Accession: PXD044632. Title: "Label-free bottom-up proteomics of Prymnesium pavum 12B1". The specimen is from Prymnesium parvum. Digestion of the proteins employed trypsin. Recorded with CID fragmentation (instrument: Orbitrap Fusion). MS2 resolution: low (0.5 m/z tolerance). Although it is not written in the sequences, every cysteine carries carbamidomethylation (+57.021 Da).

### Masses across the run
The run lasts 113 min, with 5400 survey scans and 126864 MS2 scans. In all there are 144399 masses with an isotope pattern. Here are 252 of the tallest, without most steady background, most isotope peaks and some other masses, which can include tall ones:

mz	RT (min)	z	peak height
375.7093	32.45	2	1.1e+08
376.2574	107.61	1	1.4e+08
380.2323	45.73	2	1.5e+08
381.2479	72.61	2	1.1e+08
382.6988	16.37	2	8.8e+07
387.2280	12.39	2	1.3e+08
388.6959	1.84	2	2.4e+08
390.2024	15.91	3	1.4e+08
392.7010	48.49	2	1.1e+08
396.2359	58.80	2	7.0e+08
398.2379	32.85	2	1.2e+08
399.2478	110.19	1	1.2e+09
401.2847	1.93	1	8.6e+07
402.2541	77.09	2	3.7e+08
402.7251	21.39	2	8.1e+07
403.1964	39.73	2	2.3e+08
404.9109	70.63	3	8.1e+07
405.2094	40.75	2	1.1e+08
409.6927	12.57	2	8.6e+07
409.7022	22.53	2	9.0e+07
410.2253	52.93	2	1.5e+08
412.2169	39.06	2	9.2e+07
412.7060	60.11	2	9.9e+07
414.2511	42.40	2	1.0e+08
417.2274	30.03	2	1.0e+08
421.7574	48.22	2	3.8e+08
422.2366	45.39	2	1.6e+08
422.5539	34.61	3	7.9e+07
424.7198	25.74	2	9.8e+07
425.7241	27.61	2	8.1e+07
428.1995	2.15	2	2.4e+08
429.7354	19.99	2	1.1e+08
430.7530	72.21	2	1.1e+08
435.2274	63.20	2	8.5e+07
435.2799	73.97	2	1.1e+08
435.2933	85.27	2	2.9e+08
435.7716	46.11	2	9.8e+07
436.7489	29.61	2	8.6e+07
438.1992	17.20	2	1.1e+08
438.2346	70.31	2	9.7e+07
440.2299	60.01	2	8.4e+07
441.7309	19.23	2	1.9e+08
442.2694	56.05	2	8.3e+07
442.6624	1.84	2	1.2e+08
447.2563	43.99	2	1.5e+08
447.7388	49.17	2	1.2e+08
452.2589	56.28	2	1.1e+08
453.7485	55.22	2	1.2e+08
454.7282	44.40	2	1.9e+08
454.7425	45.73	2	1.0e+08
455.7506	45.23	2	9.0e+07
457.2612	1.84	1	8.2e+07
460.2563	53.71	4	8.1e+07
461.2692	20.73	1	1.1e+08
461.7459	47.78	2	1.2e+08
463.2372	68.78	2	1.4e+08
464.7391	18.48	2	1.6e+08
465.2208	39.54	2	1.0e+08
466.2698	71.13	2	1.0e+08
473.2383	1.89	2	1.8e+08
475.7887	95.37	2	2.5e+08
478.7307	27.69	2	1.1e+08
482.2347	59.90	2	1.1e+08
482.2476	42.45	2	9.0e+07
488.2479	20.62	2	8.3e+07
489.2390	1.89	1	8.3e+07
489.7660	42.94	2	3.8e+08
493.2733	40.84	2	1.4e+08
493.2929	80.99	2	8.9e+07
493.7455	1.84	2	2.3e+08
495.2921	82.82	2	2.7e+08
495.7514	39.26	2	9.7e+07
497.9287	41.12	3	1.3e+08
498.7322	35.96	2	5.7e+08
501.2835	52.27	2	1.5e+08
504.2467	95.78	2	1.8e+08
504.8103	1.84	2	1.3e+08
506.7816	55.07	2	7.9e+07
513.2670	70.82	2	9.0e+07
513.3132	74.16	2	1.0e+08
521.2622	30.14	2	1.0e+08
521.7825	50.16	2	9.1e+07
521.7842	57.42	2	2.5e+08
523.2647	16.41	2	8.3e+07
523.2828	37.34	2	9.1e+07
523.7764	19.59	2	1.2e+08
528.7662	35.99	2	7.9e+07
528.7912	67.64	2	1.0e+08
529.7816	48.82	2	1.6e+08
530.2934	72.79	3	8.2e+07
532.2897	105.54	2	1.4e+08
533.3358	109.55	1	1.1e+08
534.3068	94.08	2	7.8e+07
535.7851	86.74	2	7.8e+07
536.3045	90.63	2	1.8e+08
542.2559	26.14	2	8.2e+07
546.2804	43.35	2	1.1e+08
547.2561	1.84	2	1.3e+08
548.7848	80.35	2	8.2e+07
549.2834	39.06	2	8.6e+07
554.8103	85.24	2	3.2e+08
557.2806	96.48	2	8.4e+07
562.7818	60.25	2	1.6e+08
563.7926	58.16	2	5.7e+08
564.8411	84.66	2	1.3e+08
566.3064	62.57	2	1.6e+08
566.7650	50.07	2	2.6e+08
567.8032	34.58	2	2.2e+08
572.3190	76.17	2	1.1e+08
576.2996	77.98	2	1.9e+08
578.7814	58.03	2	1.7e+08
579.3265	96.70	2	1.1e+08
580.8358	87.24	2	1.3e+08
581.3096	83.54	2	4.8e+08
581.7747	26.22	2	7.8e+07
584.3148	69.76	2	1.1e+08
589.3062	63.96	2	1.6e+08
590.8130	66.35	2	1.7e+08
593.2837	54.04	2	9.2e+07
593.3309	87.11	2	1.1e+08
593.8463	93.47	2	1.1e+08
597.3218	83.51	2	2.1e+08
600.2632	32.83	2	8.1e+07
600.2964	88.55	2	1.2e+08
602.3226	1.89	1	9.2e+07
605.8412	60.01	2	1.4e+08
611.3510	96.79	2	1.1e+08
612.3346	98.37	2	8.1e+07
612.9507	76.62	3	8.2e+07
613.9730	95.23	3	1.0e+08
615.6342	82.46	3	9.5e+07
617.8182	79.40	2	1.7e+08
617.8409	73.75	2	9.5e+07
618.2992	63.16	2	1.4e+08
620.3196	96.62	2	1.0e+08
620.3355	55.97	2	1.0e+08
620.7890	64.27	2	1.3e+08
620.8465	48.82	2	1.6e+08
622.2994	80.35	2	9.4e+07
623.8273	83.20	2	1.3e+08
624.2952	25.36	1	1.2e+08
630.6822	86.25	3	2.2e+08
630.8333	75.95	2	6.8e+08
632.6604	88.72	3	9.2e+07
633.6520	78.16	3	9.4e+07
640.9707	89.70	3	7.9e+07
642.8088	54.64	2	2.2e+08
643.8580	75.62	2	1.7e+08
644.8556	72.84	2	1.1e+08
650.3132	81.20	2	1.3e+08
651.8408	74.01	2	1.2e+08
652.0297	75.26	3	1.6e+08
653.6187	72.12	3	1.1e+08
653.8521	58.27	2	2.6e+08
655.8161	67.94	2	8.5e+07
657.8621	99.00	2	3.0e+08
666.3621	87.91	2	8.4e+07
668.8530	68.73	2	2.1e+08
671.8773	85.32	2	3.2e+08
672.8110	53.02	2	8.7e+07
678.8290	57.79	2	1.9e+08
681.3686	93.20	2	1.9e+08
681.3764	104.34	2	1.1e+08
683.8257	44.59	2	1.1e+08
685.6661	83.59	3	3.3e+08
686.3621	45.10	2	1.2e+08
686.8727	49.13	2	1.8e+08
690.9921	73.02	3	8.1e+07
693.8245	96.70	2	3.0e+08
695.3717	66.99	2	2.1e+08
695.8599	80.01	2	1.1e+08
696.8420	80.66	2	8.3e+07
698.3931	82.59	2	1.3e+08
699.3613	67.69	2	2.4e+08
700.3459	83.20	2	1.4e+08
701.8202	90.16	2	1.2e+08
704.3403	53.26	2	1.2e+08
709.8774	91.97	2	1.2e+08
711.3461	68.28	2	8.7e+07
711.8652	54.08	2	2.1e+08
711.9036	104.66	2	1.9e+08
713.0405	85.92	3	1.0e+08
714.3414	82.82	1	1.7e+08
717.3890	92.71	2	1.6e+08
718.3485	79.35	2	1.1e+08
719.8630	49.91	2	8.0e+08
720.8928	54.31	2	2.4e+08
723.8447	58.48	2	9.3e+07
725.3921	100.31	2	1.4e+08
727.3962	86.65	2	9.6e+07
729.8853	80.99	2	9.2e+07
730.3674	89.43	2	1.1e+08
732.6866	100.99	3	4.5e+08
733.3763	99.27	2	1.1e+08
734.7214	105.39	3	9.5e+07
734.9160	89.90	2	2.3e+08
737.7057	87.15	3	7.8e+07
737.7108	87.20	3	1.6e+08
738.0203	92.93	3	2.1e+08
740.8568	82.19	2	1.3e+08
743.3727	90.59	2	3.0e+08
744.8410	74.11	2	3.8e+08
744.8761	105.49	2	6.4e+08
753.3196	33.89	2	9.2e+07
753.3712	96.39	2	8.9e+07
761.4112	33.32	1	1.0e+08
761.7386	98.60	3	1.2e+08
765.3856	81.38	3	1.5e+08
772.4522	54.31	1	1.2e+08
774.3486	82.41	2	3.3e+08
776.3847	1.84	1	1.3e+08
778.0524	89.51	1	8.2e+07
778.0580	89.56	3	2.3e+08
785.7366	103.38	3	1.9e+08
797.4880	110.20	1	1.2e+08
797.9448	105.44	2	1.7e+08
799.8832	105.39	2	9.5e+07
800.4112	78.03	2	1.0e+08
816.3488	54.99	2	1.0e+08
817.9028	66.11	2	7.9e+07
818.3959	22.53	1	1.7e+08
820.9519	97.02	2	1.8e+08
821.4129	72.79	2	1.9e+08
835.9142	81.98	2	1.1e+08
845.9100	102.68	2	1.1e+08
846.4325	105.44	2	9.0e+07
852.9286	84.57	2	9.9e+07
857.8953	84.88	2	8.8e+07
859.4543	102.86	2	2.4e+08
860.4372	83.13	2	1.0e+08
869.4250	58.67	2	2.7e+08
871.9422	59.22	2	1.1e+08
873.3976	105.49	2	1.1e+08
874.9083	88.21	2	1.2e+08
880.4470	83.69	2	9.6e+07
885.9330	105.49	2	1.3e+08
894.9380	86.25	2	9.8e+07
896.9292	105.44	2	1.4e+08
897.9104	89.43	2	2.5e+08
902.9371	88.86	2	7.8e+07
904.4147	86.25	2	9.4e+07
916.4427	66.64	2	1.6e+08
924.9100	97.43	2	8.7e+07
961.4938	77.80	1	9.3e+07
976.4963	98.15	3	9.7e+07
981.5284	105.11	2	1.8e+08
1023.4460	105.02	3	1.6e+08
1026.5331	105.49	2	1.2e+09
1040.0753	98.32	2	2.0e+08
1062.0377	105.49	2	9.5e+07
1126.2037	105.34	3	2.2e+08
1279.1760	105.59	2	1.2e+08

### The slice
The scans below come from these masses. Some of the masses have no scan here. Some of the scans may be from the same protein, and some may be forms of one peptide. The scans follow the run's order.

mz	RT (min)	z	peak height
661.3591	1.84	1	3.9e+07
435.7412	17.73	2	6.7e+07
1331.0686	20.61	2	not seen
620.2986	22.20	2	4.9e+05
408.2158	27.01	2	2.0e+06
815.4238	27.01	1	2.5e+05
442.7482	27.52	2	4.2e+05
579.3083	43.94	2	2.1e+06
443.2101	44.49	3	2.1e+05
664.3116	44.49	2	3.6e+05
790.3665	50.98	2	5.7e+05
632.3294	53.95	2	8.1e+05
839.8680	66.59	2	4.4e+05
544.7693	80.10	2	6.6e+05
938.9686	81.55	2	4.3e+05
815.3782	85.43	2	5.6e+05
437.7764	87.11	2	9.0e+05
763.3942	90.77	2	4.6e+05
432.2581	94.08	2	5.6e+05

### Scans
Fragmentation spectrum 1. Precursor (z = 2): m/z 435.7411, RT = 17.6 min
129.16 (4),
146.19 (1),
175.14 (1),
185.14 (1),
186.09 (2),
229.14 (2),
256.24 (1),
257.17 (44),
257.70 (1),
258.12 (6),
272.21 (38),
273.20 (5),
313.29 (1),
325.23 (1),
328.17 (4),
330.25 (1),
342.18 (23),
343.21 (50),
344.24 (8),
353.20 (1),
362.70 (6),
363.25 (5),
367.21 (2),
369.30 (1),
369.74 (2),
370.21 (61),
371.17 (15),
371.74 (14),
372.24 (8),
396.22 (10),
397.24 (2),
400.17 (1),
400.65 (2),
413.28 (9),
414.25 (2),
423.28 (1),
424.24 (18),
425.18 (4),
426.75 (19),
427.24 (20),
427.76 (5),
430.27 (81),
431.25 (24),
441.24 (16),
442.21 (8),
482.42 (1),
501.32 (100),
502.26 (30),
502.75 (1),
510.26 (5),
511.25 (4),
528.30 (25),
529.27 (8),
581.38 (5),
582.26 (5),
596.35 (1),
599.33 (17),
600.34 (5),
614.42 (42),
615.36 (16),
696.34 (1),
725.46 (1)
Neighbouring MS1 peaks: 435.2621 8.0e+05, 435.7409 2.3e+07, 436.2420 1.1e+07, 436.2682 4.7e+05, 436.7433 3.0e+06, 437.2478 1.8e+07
Possible sequences:
- QQLSAAPR (prob. 0.40)
- QLQSAAPR (prob. 0.35)
Assigned peaks for the leading candidate: [(501.32, "y5+"), (370.21, "b3+"), (343.21, "y3+"), (257.17, "b2+"), (614.42, "y6+"), (272.21, "y2+"), (502.26, "y5+ 13C"), (528.30, "b5+"), (342.18, "a3+"), (426.75, "prec-H2O++"), (599.33, "b6+"), (615.36, "y6+ 13C"), (371.17, "b3+ 13C"), (371.74, "y7++"), (396.22, "y4-H2O+"), (529.27, "b5+ 13C"), (362.70, "y7-H2O++"), (581.38, "b6-H2O+"), (600.34, "b6+ 13C"), (510.26, "b5-H2O+")]

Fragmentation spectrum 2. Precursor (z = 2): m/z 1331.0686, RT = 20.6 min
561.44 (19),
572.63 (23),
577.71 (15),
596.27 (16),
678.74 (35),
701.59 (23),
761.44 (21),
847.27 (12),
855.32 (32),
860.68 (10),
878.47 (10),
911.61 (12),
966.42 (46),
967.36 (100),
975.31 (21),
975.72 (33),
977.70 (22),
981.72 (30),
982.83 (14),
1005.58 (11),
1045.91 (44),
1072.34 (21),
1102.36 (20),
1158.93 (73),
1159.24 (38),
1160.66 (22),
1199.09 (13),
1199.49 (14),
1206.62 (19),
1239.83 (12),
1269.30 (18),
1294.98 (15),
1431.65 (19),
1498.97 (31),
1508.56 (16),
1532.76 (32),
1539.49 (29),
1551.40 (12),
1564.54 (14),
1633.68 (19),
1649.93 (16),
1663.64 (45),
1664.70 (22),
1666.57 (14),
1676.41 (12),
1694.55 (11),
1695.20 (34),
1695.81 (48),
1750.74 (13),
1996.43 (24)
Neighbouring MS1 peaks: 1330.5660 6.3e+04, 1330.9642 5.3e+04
Possible sequences: no peptide assigned

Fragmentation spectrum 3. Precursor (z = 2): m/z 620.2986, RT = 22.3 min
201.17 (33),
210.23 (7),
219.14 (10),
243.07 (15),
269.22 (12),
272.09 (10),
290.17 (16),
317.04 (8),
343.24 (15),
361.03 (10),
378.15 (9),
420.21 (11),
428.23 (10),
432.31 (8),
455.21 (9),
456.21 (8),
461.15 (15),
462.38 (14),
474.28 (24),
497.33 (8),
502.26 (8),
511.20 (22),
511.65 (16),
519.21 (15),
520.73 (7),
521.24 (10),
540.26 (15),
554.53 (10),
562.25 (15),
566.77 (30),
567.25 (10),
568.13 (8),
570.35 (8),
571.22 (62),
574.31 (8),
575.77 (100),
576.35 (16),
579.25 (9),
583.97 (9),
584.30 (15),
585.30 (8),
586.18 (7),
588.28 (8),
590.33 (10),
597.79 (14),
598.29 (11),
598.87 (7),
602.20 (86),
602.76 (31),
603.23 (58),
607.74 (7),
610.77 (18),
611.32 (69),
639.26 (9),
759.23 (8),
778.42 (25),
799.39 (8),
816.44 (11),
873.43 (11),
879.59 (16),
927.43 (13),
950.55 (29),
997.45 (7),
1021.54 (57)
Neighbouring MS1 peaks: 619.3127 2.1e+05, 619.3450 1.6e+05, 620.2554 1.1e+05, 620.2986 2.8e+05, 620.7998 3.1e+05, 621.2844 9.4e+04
Possible sequences:
- LEAQHAQTAAEA (prob. 0.99)
Source protein: NFACT RNA-binding domain-containing protein (AB1Y20_013330, A0AB34INX8)
Assigned peaks: [(575.77, "b11++"), (611.32, "prec-H2O++"), (1021.54, "b10+"), (950.55, "b9+"), (778.42, "b7+"), (879.59, "b8+"), (290.17, "y3+"), (243.07, "b2+"), (343.24, "y4-H2O+"), (562.25, "b5-NH3+"), (219.14, "y2+"), (590.33, "y6+"), (579.25, "b5+"), (997.45, "y10+")]

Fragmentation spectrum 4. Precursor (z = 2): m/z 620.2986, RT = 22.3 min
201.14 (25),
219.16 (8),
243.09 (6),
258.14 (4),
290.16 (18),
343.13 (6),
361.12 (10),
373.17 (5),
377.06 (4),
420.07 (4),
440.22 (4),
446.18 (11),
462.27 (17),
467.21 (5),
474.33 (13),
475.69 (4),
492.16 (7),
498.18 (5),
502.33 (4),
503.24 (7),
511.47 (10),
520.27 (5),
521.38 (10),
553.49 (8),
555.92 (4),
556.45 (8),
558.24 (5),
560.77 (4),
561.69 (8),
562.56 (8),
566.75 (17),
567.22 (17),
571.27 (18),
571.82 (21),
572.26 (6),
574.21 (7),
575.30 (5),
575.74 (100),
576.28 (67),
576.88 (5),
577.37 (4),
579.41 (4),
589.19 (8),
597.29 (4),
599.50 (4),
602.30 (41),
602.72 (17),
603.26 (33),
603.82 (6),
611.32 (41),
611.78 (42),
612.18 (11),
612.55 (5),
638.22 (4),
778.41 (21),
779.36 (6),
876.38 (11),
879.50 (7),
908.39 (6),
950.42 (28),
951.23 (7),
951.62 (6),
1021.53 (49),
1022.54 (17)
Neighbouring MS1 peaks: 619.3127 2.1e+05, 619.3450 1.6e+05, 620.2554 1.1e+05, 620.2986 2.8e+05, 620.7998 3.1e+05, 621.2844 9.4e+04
The same precursor as scan 3 and at about the same time. The peaks in common include scan 3's b5+, b7+, b8+, b9+, b10+, b11++, y2+ and y3+.
Possible sequences:
- LEAQHAQTAAEA (prob. 0.99)
Source protein: NFACT RNA-binding domain-containing protein (AB1Y20_013330, A0AB34INX8)
Assigned peaks: [(575.74, "b11++"), (1021.53, "b10+"), (611.78, "prec-H2O++"), (950.42, "b9+"), (201.14, "y2-H2O+"), (778.41, "b7+"), (290.16, "y3+"), (462.27, "y5+"), (1022.54, "b10+ 13C"), (361.12, "y4+"), (511.47, "b10++"), (219.16, "y2+"), (951.23, "b9+ 13C"), (879.50, "b8+"), (343.13, "y4-H2O+"), (779.36, "b7+ 13C"), (908.39, "y9-H2O+"), (243.09, "b2+"), (579.41, "b5+")]

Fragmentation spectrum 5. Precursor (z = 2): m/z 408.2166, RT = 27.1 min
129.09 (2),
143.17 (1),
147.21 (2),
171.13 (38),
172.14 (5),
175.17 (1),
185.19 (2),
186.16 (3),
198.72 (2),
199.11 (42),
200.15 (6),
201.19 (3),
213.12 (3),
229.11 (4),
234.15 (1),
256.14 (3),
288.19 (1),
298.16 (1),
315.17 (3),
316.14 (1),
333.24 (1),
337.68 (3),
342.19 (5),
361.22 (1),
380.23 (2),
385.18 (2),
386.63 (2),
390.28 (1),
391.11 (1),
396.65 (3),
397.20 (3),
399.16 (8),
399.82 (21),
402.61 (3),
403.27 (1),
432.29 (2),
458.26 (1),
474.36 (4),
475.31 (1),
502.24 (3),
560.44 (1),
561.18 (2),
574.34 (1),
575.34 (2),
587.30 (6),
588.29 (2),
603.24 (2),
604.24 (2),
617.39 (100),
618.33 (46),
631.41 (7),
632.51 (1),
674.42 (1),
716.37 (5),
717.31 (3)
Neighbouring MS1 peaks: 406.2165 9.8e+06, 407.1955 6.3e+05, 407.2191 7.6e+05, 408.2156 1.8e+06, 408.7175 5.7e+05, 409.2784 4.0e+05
Possible sequences:
- VVGYYSK (prob. 0.99)
Source protein: ATP-dependent Clp protease proteolytic subunit (AB1Y20_002648, A0AB34JB78)
Assigned peaks: [(617.39, "y5+"), (618.33, "y5+ 13C"), (199.11, "b2+"), (171.13, "a2+"), (399.16, "prec-H2O++"), (716.37, "y6+"), (256.14, "b3+"), (717.31, "y6+ 13C"), (397.20, "y3+")]

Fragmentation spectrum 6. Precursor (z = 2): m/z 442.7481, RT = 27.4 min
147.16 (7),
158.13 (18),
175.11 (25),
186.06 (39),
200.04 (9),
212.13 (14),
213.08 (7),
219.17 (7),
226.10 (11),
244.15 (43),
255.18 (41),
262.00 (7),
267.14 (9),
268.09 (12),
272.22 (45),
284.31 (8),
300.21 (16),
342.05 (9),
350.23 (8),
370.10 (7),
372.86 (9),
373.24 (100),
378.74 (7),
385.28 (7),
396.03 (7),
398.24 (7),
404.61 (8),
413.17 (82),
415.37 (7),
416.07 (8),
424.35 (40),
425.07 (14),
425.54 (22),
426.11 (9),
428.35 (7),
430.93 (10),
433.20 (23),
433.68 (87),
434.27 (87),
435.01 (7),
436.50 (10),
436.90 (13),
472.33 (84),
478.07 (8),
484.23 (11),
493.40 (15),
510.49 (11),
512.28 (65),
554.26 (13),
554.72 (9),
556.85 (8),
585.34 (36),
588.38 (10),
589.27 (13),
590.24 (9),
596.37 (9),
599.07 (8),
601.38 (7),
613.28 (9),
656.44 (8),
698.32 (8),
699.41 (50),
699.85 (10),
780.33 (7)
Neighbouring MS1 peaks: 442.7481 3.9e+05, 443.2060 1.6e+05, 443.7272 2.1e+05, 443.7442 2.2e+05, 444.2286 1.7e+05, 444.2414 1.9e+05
Possible sequences:
- NANLVTPR (prob. 0.99)
Source protein: Uncharacterized protein (AB1Y20_020101, A0AB34JXT2)
Assigned peaks: [(373.24, "y3+"), (433.68, "prec-H2O++"), (472.33, "y4+"), (413.17, "b4+"), (512.28, "b5+"), (699.41, "y6+"), (272.22, "y2+ or a3+"), (255.18, "y2-NH3+"), (186.06, "b2+"), (585.34, "y5+"), (175.11, "y1+"), (158.13, "a2+ or y1-NH3+"), (300.21, "b3+"), (596.37, "b6-NH3+"), (613.28, "b6+"), (350.23, "y6++"), (385.28, "a4+")]

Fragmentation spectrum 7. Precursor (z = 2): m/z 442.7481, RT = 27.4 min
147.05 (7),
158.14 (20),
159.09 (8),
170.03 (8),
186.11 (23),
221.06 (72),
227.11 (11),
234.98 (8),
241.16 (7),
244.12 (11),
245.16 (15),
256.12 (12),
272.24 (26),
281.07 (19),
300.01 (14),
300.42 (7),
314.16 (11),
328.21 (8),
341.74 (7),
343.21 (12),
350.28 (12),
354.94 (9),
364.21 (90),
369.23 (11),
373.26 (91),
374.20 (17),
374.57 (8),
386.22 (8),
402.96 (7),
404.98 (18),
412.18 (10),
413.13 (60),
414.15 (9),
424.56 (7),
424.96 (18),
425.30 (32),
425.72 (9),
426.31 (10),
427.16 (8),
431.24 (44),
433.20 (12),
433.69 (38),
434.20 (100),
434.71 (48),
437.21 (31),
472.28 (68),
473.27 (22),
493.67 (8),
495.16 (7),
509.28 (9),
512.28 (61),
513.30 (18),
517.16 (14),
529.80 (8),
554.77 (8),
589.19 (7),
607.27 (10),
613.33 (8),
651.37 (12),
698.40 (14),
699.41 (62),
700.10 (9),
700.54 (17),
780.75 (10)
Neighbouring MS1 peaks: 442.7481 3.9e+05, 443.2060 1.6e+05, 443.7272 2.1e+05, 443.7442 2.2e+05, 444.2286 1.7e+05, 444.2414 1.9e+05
The same precursor as scan 6 and at about the same time. Recurring here: that scan's b3+, b4+, b5+, b6+, y3+, y4+, y6+ and y6++.
Possible sequences:
- NANLVTPR (prob. 0.99)
Source protein: Uncharacterized protein (AB1Y20_020101, A0AB34JXT2)
Assigned peaks: [(434.20, "prec-H2O++"), (373.26, "y3+"), (472.28, "y4+"), (699.41, "y6+"), (512.28, "b5+"), (413.13, "b4+"), (434.71, "prec-NH3++"), (272.24, "y2+"), (186.11, "b2+"), (473.27, "y4+ 13C"), (158.14, "a2+ or y1-NH3+"), (513.30, "b5+ 13C"), (374.20, "y3+ 13C"), (300.01, "b3+"), (350.28, "y6++"), (414.15, "b4+ 13C"), (613.33, "b6+")]

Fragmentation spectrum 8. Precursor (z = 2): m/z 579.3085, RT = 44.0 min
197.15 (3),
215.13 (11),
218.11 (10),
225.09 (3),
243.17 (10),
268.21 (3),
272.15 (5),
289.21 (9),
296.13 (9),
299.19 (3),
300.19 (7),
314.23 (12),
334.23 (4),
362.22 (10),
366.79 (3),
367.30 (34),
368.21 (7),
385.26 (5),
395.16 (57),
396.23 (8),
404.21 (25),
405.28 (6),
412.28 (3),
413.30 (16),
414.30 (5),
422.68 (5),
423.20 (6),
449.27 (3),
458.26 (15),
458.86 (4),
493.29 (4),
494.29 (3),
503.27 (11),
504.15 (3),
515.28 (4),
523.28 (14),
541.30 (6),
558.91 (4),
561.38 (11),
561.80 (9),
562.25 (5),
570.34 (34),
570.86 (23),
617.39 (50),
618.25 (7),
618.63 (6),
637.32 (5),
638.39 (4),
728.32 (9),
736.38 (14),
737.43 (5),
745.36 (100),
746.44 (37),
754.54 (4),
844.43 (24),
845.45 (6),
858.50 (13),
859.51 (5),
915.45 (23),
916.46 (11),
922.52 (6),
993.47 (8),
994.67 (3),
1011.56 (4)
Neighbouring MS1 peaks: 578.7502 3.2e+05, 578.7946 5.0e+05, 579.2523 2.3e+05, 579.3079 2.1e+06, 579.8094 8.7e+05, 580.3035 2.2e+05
Possible sequences:
- ELAVQNVDAAK (prob. 0.99)
Source protein: Dynein light chain (AB1Y20_006962, A0AB34J2A3)
Assigned peaks: [(745.36, "y7+"), (395.16, "b4-H2O+"), (617.39, "y6+"), (746.44, "y7+ 13C"), (570.34, "prec-H2O++"), (404.21, "y4+"), (844.43, "y8+"), (915.45, "y9+"), (413.30, "b4+"), (458.26, "y9++"), (523.28, "b5-H2O+"), (736.38, "b7-H2O+"), (314.23, "b3+"), (503.27, "y5+"), (916.46, "y9+ 13C"), (215.13, "a2+"), (243.17, "b2+"), (218.11, "y2+"), (728.32, "y7-NH3+"), (289.21, "y3+"), (296.13, "b3-H2O+"), (993.47, "b10-H2O+"), (396.23, "b4-H2O+ 13C"), (618.25, "y6+ 13C"), (845.45, "y8+ 13C"), (541.30, "b5+"), (405.28, "y4+ 13C"), (922.52, "b9-H2O+"), (422.68, "y8++"), (272.15, "y3-NH3+"), (385.26, "a4+"), (414.30, "b4+ 13C"), (637.32, "b6-H2O+"), (754.54, "b7+"), (994.67, "b10-H2O+ 13C"), (504.15, "y5+ 13C"), (225.09, "b2-H2O+")]

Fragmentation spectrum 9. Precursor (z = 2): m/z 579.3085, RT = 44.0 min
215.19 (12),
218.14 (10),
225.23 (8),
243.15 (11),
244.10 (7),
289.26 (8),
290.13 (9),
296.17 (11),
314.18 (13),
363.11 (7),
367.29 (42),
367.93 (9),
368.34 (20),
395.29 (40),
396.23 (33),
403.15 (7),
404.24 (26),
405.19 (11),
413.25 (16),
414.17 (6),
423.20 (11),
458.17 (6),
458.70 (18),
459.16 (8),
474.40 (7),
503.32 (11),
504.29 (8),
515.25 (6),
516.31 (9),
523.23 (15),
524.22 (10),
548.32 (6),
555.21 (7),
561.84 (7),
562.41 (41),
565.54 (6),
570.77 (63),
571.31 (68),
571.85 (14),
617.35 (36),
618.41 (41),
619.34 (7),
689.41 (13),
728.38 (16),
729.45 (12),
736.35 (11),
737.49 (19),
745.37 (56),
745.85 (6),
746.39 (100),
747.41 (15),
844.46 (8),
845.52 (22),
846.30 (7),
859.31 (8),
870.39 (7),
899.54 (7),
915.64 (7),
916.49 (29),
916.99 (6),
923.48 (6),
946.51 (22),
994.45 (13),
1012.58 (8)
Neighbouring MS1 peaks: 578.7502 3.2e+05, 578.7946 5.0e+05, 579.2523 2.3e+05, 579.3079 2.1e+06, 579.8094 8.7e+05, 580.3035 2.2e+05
The same precursor as scan 8 and at about the same time. Recurring here: scan 8's y3+, y4+, y5+, y6+, y7+, y8+, y9+ and y9++.
Possible sequences:
- ELAVQNVDAAK (prob. 0.99)
Source protein: Dynein light chain (AB1Y20_006962, A0AB34J2A3)
Assigned peaks: [(570.77, "prec-H2O++"), (745.37, "y7+"), (395.29, "b4-H2O+"), (617.35, "y6+"), (404.24, "y4+"), (737.49, "b7-NH3+"), (413.25, "b4+"), (728.38, "y7-NH3+"), (523.23, "b5-H2O+"), (994.45, "b10-NH3+"), (314.18, "b3+"), (215.19, "a2+"), (736.35, "b7-H2O+"), (243.15, "b2+"), (503.32, "y5+"), (296.17, "b3-H2O+"), (218.14, "y2+"), (844.46, "y8+"), (289.26, "y3+"), (225.23, "b2-H2O+"), (915.64, "y9+"), (923.48, "b9-NH3+"), (414.17, "b4+ 13C"), (458.17, "y9++")]

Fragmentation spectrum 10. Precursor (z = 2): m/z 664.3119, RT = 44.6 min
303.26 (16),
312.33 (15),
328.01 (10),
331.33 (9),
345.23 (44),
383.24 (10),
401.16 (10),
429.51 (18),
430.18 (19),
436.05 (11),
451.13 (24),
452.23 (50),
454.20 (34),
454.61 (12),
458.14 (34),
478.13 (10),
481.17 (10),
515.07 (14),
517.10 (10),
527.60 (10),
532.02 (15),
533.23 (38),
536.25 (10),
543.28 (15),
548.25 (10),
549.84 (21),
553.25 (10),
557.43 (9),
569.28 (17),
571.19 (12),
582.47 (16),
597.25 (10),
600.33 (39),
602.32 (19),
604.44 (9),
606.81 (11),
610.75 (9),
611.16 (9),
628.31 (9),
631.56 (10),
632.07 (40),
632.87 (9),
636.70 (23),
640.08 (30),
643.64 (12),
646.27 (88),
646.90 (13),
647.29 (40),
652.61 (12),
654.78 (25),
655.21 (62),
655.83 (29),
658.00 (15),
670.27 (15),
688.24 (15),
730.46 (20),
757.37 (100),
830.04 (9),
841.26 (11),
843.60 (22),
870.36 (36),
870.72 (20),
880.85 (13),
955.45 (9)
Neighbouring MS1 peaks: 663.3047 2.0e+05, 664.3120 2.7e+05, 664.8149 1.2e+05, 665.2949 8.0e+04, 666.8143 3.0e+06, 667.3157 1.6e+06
Possible sequences:
- DNDLLSTDAAHR (prob. 0.99)
Source protein: NFACT RNA-binding domain-containing protein (AB1Y20_013330, A0AB34INX8)
Assigned peaks: [(757.37, "y7+"), (655.21, "prec-H2O++"), (345.23, "b3+"), (870.36, "y8+"), (458.14, "b4+"), (454.20, "y4+"), (430.18, "a4+"), (569.28, "y5+"), (670.27, "y6+"), (543.28, "a5+"), (312.33, "y2+"), (571.19, "b5+"), (383.24, "y3+"), (328.01, "b3-NH3+"), (553.25, "b5-H2O+")]

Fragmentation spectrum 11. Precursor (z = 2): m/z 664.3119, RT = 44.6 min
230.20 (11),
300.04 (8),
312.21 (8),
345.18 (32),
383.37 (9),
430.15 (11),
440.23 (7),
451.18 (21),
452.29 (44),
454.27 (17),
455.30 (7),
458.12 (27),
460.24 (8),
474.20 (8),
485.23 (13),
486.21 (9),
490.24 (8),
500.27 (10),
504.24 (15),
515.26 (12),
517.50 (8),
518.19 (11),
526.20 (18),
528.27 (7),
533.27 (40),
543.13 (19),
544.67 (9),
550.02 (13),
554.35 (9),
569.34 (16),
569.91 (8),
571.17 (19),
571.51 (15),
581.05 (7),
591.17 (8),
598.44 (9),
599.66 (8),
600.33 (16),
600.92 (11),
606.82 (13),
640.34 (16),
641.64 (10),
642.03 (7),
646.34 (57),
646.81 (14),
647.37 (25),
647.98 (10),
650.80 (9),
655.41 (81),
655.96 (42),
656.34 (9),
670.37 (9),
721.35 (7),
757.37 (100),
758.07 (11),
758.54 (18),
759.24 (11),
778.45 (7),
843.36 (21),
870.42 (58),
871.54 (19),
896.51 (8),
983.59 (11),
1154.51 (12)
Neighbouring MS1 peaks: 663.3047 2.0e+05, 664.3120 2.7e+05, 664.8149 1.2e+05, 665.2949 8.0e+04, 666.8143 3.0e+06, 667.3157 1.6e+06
Same precursor as scan 10 and at about the same time. Shared peaks include that scan's b5+, y2+, y3+, y4+, y5+, y6+, y7+ and y8+.
Possible sequences:
- DNDLLSTDAAHR (prob. 0.99)
Source protein: NFACT RNA-binding domain-containing protein (AB1Y20_013330, A0AB34INX8)
Assigned peaks: [(757.37, "y7+"), (655.41, "prec-H2O++"), (870.42, "y8+"), (345.18, "b3+"), (458.12, "b4+"), (571.17, "b5+"), (871.54, "y8+ 13C"), (454.27, "y4+"), (569.34, "y5+"), (640.34, "b6-H2O+"), (550.02, "y10++"), (606.82, "y11++"), (983.59, "y9+"), (430.15, "a4+"), (230.20, "b2+"), (670.37, "y6+"), (554.35, "b5-NH3+"), (383.37, "y3+"), (312.21, "y2+"), (440.23, "b4-H2O+"), (455.30, "y4+ 13C")]

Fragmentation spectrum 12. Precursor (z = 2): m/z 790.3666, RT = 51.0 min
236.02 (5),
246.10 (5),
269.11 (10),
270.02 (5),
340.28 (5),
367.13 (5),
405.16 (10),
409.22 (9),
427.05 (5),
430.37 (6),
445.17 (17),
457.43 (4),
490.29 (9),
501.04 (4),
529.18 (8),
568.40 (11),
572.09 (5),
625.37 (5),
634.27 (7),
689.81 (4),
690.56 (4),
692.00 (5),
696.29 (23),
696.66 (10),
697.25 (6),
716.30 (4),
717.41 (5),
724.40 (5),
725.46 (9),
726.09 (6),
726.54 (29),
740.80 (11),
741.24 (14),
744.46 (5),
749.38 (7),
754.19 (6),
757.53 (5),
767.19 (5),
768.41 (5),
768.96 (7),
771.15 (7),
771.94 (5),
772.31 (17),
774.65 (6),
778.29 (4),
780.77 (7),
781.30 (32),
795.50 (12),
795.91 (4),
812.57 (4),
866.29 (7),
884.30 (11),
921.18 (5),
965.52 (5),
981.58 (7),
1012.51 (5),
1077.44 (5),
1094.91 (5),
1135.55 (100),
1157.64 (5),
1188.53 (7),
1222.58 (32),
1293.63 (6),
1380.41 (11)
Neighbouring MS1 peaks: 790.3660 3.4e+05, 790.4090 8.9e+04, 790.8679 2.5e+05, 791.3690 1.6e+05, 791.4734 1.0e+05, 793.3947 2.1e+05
Possible sequences:
- AQSASPGDAVGAYETR (prob. 0.99)
Source protein: Uncharacterized protein (AB1Y20_018037, A0AB34JP72)
Assigned peaks: [(1135.55, "y11+"), (1222.58, "y12+"), (781.30, "prec-H2O++"), (696.29, "y6+"), (445.17, "b5+"), (795.50, "y7+"), (1380.41, "y14+"), (884.30, "b10+"), (568.40, "y4+ or y11++"), (405.16, "y3+"), (269.11, "b3-H2O+"), (981.58, "y9+"), (1293.63, "y13+"), (427.05, "b5-H2O+"), (768.41, "b9-NH3+"), (1157.64, "b13-H2O+"), (1012.51, "b12+"), (340.28, "b4-H2O+"), (767.19, "b9-H2O+"), (778.29, "y7-NH3+")]

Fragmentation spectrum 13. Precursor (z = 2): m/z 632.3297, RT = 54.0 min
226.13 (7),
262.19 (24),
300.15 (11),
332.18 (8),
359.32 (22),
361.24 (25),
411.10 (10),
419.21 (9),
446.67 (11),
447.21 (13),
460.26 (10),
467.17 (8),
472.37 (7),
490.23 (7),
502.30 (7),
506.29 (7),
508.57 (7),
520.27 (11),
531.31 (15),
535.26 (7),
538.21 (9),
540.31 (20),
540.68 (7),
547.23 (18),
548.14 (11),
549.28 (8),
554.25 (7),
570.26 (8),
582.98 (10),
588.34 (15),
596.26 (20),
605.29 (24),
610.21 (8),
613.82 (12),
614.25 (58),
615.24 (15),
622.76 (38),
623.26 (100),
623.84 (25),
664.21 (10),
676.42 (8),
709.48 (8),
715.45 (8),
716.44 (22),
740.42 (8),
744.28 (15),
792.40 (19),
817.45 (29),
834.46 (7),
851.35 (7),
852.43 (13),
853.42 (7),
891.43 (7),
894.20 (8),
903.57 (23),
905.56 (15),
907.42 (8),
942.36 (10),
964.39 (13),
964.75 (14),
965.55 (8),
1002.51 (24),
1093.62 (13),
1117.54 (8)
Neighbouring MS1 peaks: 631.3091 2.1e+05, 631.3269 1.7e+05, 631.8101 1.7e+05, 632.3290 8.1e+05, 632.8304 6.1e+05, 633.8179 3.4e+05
Possible sequences:
- VAEFTQQVVDK (prob. 0.99)
Source protein: Uncharacterized protein (AB1Y20_020101, A0AB34JXT2)
Assigned peaks: [(623.26, "prec-H2O++"), (817.45, "y7+"), (361.24, "y3+"), (262.19, "y2+"), (1002.51, "b9+"), (903.57, "b8+"), (716.44, "y6+"), (547.23, "y9++"), (588.34, "y5+"), (1093.62, "y9+"), (447.21, "b4+"), (520.27, "a5+"), (300.15, "b3+"), (582.98, "y10++"), (460.26, "y4+"), (419.21, "a4+"), (1117.54, "b10+"), (676.42, "b6+")]

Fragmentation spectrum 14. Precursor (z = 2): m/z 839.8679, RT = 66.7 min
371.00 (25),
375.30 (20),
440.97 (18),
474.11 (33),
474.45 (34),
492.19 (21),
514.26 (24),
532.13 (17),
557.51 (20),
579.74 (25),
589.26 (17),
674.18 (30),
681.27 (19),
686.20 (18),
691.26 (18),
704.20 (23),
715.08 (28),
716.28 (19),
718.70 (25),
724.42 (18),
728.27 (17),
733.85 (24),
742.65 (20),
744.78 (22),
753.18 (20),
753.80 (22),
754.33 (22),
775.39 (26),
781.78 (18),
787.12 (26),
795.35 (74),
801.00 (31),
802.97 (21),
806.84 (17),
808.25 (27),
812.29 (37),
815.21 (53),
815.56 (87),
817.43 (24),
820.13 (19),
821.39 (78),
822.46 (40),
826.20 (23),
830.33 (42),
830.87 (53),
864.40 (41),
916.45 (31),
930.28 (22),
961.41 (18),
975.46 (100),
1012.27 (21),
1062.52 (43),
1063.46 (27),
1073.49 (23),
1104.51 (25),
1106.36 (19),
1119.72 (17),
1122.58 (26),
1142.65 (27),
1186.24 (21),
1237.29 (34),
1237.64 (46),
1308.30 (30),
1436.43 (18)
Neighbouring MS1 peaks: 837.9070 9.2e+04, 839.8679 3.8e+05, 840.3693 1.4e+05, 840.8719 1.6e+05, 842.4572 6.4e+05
Possible sequences:
- LEGAADFCPEDTPTR (prob. 0.99)
Source protein: Guanylate cyclase domain-containing protein (AB1Y20_011491, A0AB34IIE1)
Assigned peaks: [(975.46, "y8+"), (815.56, "y7+"), (830.87, "prec-H2O++"), (1237.64, "y10+"), (864.40, "b8+"), (474.45, "y4+"), (1308.30, "y11+"), (1122.58, "y9+"), (371.00, "b4+"), (1104.51, "y9-H2O+"), (704.20, "b7+"), (557.51, "b6+"), (961.41, "b9+"), (1436.43, "y13+"), (589.26, "y5+")]

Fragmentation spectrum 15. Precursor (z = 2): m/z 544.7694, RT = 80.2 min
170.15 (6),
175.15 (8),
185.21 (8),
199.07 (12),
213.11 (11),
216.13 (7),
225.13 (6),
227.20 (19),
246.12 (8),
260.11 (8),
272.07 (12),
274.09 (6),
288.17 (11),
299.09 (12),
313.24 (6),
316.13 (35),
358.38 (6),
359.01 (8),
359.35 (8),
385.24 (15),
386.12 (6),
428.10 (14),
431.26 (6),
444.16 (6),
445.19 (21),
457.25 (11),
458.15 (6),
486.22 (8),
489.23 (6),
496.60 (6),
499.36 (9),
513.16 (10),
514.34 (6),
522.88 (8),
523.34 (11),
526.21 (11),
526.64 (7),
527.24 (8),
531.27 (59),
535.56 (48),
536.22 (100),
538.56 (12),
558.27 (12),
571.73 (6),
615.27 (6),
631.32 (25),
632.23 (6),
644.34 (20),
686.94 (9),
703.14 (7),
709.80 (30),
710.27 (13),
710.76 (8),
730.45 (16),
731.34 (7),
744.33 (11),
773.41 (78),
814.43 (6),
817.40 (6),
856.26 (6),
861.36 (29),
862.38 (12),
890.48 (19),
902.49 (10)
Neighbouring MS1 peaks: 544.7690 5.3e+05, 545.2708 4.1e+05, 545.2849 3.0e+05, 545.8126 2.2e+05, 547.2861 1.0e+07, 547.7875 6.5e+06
Possible sequences:
- WEELGDALR (prob. 0.99)
Source protein: VWFA domain-containing protein (AB1Y20_004697, A0AB34IXD8)
Assigned peaks: [(773.41, "y7+"), (531.27, "y5+"), (535.56, "prec-H2O++"), (316.13, "b2+"), (445.19, "b3+"), (644.34, "y6+"), (730.45, "b6+"), (558.27, "b4+"), (457.25, "y4-NH3+"), (288.17, "y2+ or a2+"), (902.49, "y8+"), (359.35, "y3+"), (175.15, "y1+"), (731.34, "b6+ 13C"), (615.27, "b5+")]

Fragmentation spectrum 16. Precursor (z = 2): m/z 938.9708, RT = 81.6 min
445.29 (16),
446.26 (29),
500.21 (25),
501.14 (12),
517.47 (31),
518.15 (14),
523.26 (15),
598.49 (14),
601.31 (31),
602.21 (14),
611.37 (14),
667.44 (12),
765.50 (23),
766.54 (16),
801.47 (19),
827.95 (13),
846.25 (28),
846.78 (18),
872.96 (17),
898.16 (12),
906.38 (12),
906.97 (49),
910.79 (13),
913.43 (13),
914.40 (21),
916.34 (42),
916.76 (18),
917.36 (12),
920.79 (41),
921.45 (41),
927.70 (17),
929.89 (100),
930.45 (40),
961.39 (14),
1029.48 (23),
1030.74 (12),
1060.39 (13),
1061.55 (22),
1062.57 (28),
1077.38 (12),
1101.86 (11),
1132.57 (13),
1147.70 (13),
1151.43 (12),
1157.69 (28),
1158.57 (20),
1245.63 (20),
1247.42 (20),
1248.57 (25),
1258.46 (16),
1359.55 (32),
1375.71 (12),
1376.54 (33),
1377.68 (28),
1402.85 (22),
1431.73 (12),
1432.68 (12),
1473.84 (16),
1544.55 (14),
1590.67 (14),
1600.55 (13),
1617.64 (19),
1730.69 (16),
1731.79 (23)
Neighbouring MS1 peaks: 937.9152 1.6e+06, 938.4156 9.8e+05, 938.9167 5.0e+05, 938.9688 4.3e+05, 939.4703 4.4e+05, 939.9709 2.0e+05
Possible sequences:
- ANFAAGTSGALDAEGVNAIK (prob. 0.99)
Source protein: Uncharacterized protein (AB1Y20_000543, A0AB34KAD5)
Assigned peaks: [(929.89, "prec-H2O++"), (916.34, "y9+"), (601.31, "y6+"), (1157.69, "y12+"), (1029.48, "y10+"), (1402.85, "y15+"), (1158.57, "y12+ 13C"), (801.47, "y8+"), (1617.64, "b18+"), (1473.84, "y16+"), (1258.46, "b14-H2O+"), (1730.69, "b19+"), (445.29, "y4+"), (602.21, "y6+ 13C"), (961.39, "b11+"), (1544.55, "y17+"), (1432.68, "b16+")]

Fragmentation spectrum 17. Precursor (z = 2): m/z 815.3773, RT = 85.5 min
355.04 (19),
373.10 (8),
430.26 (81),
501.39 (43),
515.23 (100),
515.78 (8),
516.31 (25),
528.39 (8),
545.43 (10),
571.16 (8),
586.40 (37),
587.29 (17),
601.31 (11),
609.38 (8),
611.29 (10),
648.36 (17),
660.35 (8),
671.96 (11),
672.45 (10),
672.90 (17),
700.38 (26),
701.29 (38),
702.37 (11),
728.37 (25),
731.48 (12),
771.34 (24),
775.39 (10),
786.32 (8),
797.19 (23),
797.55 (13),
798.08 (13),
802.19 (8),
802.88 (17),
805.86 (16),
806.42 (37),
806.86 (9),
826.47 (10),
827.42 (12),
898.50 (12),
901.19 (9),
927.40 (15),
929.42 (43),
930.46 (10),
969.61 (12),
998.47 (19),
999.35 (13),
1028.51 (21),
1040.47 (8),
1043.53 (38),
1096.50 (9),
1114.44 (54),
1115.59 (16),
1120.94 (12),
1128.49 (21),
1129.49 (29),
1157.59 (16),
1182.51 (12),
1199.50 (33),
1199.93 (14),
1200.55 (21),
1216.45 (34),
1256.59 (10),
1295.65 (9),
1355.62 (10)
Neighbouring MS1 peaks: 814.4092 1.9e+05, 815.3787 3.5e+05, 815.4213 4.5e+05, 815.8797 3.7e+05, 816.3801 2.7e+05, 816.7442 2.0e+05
Possible sequences:
- TGAALSMATSQYWDK (prob. 0.99)
Source protein: Dynein light chain (AB1Y20_006962, A0AB34J2A3)
Assigned peaks: [(430.26, "y3-H2O+"), (501.39, "b6+"), (701.29, "y12++"), (806.42, "prec-H2O++"), (1216.45, "y10+"), (1129.49, "y9+"), (998.47, "y8+"), (927.40, "y7+"), (999.35, "y8+ 13C"), (1182.51, "b12+"), (826.47, "y6+"), (611.29, "y4+"), (786.32, "b9-H2O+")]

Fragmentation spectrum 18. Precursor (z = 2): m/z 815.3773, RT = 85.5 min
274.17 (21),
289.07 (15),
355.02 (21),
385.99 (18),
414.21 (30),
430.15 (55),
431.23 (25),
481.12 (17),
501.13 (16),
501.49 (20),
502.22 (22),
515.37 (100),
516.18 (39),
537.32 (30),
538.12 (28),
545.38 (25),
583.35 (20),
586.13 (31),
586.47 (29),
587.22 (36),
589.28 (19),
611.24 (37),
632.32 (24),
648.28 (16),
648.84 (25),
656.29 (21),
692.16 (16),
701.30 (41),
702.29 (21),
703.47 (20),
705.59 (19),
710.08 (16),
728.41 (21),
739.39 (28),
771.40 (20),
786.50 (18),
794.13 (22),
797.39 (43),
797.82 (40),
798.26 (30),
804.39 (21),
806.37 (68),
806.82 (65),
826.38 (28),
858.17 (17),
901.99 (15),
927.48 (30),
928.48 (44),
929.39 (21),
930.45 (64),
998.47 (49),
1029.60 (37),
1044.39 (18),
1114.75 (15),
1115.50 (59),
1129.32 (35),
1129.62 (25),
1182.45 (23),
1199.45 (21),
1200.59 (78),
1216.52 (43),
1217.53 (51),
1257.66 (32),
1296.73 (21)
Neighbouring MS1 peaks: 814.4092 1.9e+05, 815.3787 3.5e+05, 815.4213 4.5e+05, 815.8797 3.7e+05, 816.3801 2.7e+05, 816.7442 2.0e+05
Same precursor as scan 17 and at about the same time. The peaks in common include that scan's b12+, y4+, y6+, y7+, y8+, y9+, y10+ and y12++.
Possible sequences:
- TGAALSMATSQYWDK (prob. 0.99)
Source protein: Dynein light chain (AB1Y20_006962, A0AB34J2A3)
Assigned peaks: [(806.37, "prec-H2O++"), (998.47, "y8+"), (1216.52, "y10+"), (701.30, "y12++"), (611.24, "y4+"), (1129.32, "y9+"), (414.21, "b5+"), (927.48, "y7+"), (739.39, "y5+"), (826.38, "y6+"), (632.32, "b7+"), (1182.45, "b12+"), (1199.45, "y10-NH3+"), (804.39, "b9+"), (501.13, "b6+")]

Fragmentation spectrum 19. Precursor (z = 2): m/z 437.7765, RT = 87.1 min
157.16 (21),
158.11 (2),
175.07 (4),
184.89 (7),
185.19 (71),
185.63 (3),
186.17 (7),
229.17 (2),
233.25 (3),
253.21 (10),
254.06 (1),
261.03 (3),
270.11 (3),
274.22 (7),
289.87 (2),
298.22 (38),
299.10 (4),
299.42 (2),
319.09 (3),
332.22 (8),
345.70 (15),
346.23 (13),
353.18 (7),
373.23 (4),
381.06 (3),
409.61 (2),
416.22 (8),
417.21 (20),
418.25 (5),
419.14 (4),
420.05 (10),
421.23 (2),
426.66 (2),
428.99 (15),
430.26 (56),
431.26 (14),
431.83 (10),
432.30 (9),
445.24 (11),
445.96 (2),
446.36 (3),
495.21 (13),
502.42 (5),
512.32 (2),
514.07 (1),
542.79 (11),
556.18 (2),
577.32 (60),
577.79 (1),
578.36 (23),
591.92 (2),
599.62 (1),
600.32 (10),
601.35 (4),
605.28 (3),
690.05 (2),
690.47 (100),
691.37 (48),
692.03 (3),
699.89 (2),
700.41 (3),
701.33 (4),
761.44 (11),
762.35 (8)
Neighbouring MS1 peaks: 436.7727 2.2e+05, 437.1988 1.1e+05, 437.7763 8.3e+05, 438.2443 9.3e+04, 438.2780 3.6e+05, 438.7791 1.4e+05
Possible sequences:
- IALFGVVR (prob. 0.99)
Source protein: Phosphoglycolate phosphatase (AB1Y20_006608, A0AB34IXV8)
Assigned peaks: [(690.47, "y6+"), (185.19, "b2+"), (577.32, "y5+"), (430.26, "y4+"), (691.37, "y6+ 13C"), (298.22, "b3+"), (157.16, "a2+"), (345.70, "y6++"), (428.99, "prec-H2O++"), (431.26, "y4+ 13C"), (445.24, "b4+"), (761.44, "y7+"), (274.22, "y2+"), (502.42, "b5+"), (601.35, "b6+"), (175.07, "y1+"), (373.23, "y3+"), (270.11, "a3+"), (700.41, "b7+")]

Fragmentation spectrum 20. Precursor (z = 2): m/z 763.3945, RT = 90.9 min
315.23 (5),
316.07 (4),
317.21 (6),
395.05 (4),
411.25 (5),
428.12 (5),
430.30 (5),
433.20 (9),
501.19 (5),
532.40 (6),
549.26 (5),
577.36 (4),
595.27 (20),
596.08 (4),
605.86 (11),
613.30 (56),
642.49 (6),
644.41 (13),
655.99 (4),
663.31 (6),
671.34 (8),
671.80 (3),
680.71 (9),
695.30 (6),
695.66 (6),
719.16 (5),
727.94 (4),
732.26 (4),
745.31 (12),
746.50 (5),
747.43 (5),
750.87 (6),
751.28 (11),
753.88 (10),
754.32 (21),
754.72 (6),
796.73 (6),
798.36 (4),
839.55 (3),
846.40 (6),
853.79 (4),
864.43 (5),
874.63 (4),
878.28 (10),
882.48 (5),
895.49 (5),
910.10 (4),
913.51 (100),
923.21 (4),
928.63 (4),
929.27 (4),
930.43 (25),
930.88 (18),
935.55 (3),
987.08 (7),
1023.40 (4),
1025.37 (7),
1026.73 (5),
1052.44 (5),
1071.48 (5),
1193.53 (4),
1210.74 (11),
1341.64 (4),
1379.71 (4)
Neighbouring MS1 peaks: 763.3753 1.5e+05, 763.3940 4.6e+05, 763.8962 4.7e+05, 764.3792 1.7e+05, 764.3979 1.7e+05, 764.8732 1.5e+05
Possible sequences:
- SIDPSIPTAPVDWK (prob. 0.99)
Source protein: Guanylate cyclase domain-containing protein (AB1Y20_011491, A0AB34IIE1)
Assigned peaks: [(913.51, "y8+"), (613.30, "b6+"), (754.32, "prec-H2O++"), (595.27, "b6-H2O+"), (644.41, "y5+"), (605.86, "y11++"), (1210.74, "y11+"), (1026.73, "y9+"), (864.43, "b9-H2O+"), (315.23, "y2-H2O+"), (895.49, "y8-H2O+"), (430.30, "y3-H2O+"), (882.48, "b9+"), (798.36, "y7-H2O+"), (596.08, "b6-H2O+ 13C"), (1379.71, "b13+")]

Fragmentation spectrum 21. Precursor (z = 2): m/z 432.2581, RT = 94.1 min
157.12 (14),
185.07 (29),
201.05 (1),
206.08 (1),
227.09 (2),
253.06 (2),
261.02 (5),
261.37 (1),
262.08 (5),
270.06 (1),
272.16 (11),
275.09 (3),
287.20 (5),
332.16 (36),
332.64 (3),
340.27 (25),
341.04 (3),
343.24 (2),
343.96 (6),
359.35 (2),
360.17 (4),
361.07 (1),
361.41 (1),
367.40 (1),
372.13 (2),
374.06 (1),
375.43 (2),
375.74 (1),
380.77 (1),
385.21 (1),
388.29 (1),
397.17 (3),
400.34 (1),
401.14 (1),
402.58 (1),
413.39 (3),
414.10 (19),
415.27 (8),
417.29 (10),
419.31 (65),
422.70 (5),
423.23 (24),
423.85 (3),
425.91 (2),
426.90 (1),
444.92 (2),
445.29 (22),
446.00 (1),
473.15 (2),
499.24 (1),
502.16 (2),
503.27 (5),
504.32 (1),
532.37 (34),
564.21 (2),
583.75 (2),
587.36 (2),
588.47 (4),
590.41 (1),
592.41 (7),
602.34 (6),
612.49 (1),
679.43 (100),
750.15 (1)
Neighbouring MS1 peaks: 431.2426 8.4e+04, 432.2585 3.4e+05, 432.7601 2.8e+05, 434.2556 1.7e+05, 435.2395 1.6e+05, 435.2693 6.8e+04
Possible sequences:
- LAFLFPR (prob. 0.99)
Source protein: Aminoglycoside phosphotransferase domain-containing protein (AB1Y20_017221, A0AB34IB15)
Assigned peaks: [(679.43, "y5+"), (419.31, "y3+"), (332.16, "b3+"), (532.37, "y4+"), (185.07, "b2+"), (340.27, "y5++"), (423.23, "prec-H2O++"), (445.29, "b4+"), (157.12, "a2+ or y1-H2O+"), (272.16, "y2+"), (417.29, "a4+"), (592.41, "b5+")]

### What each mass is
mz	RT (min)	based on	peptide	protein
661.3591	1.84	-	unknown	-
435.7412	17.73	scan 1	QQLSAAPR (only a guess)	-
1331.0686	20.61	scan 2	unknown	-
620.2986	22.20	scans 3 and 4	LEAQHAQTAAEA	NFACT RNA-binding domain-containing protein (A0AB34INX8)
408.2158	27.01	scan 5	VVGYYSK	ATP-dependent Clp protease proteolytic subunit (A0AB34JB78)
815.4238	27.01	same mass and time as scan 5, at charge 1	VVGYYSK	ATP-dependent Clp protease proteolytic subunit (A0AB34JB78)
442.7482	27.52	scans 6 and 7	NANLVTPR	Uncharacterized protein (A0AB34JXT2)
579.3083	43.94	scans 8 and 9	ELAVQNVDAAK	Dynein light chain (A0AB34J2A3)
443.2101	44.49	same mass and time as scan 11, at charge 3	DNDLLSTDAAHR	NFACT RNA-binding domain-containing protein (A0AB34INX8)
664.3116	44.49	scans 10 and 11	DNDLLSTDAAHR	NFACT RNA-binding domain-containing protein (A0AB34INX8)
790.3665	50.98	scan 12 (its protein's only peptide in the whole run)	AQSASPGDAVGAYETR	Uncharacterized protein (A0AB34JP72) (rests on one peptide)
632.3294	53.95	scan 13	VAEFTQQVVDK	Uncharacterized protein (A0AB34JXT2)
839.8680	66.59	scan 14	LEGAADFCPEDTPTR	Guanylate cyclase domain-containing protein (A0AB34IIE1)
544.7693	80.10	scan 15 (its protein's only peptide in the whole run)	WEELGDALR	VWFA domain-containing protein (A0AB34IXD8) (rests on one peptide)
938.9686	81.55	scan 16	ANFAAGTSGALDAEGVNAIK	Uncharacterized protein (A0AB34KAD5)
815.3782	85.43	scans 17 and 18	TGAALSMATSQYWDK	Dynein light chain (A0AB34J2A3)
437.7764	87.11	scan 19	IALFGVVR	Phosphoglycolate phosphatase (A0AB34IXV8)
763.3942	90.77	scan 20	SIDPSIPTAPVDWK	Guanylate cyclase domain-containing protein (A0AB34IIE1)
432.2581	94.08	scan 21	LAFLFPR	Aminoglycoside phosphotransferase domain-containing protein (A0AB34IB15)

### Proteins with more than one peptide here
- Scans 3, 4, 10 and 11: 2 peptides of NFACT RNA-binding domain-containing protein (AB1Y20_013330, A0AB34INX8). These scans cover residues 123-134 and 231-242 of its 242 residues.
- Scans 6, 7 and 13: 2 peptides of Uncharacterized protein (AB1Y20_020101, A0AB34JXT2). These scans cover residues 35-42 and 337-347 of its 358 residues.
- Scans 8, 9, 17 and 18: 2 peptides of Dynein light chain (AB1Y20_006962, A0AB34J2A3). These scans cover residues 51-61 and 79-93 of its 119 residues.
- Scans 14 and 20: 2 peptides of Guanylate cyclase domain-containing protein (AB1Y20_011491, A0AB34IIE1). These scans cover residues 721-735 and 745-758 of its 765 residues.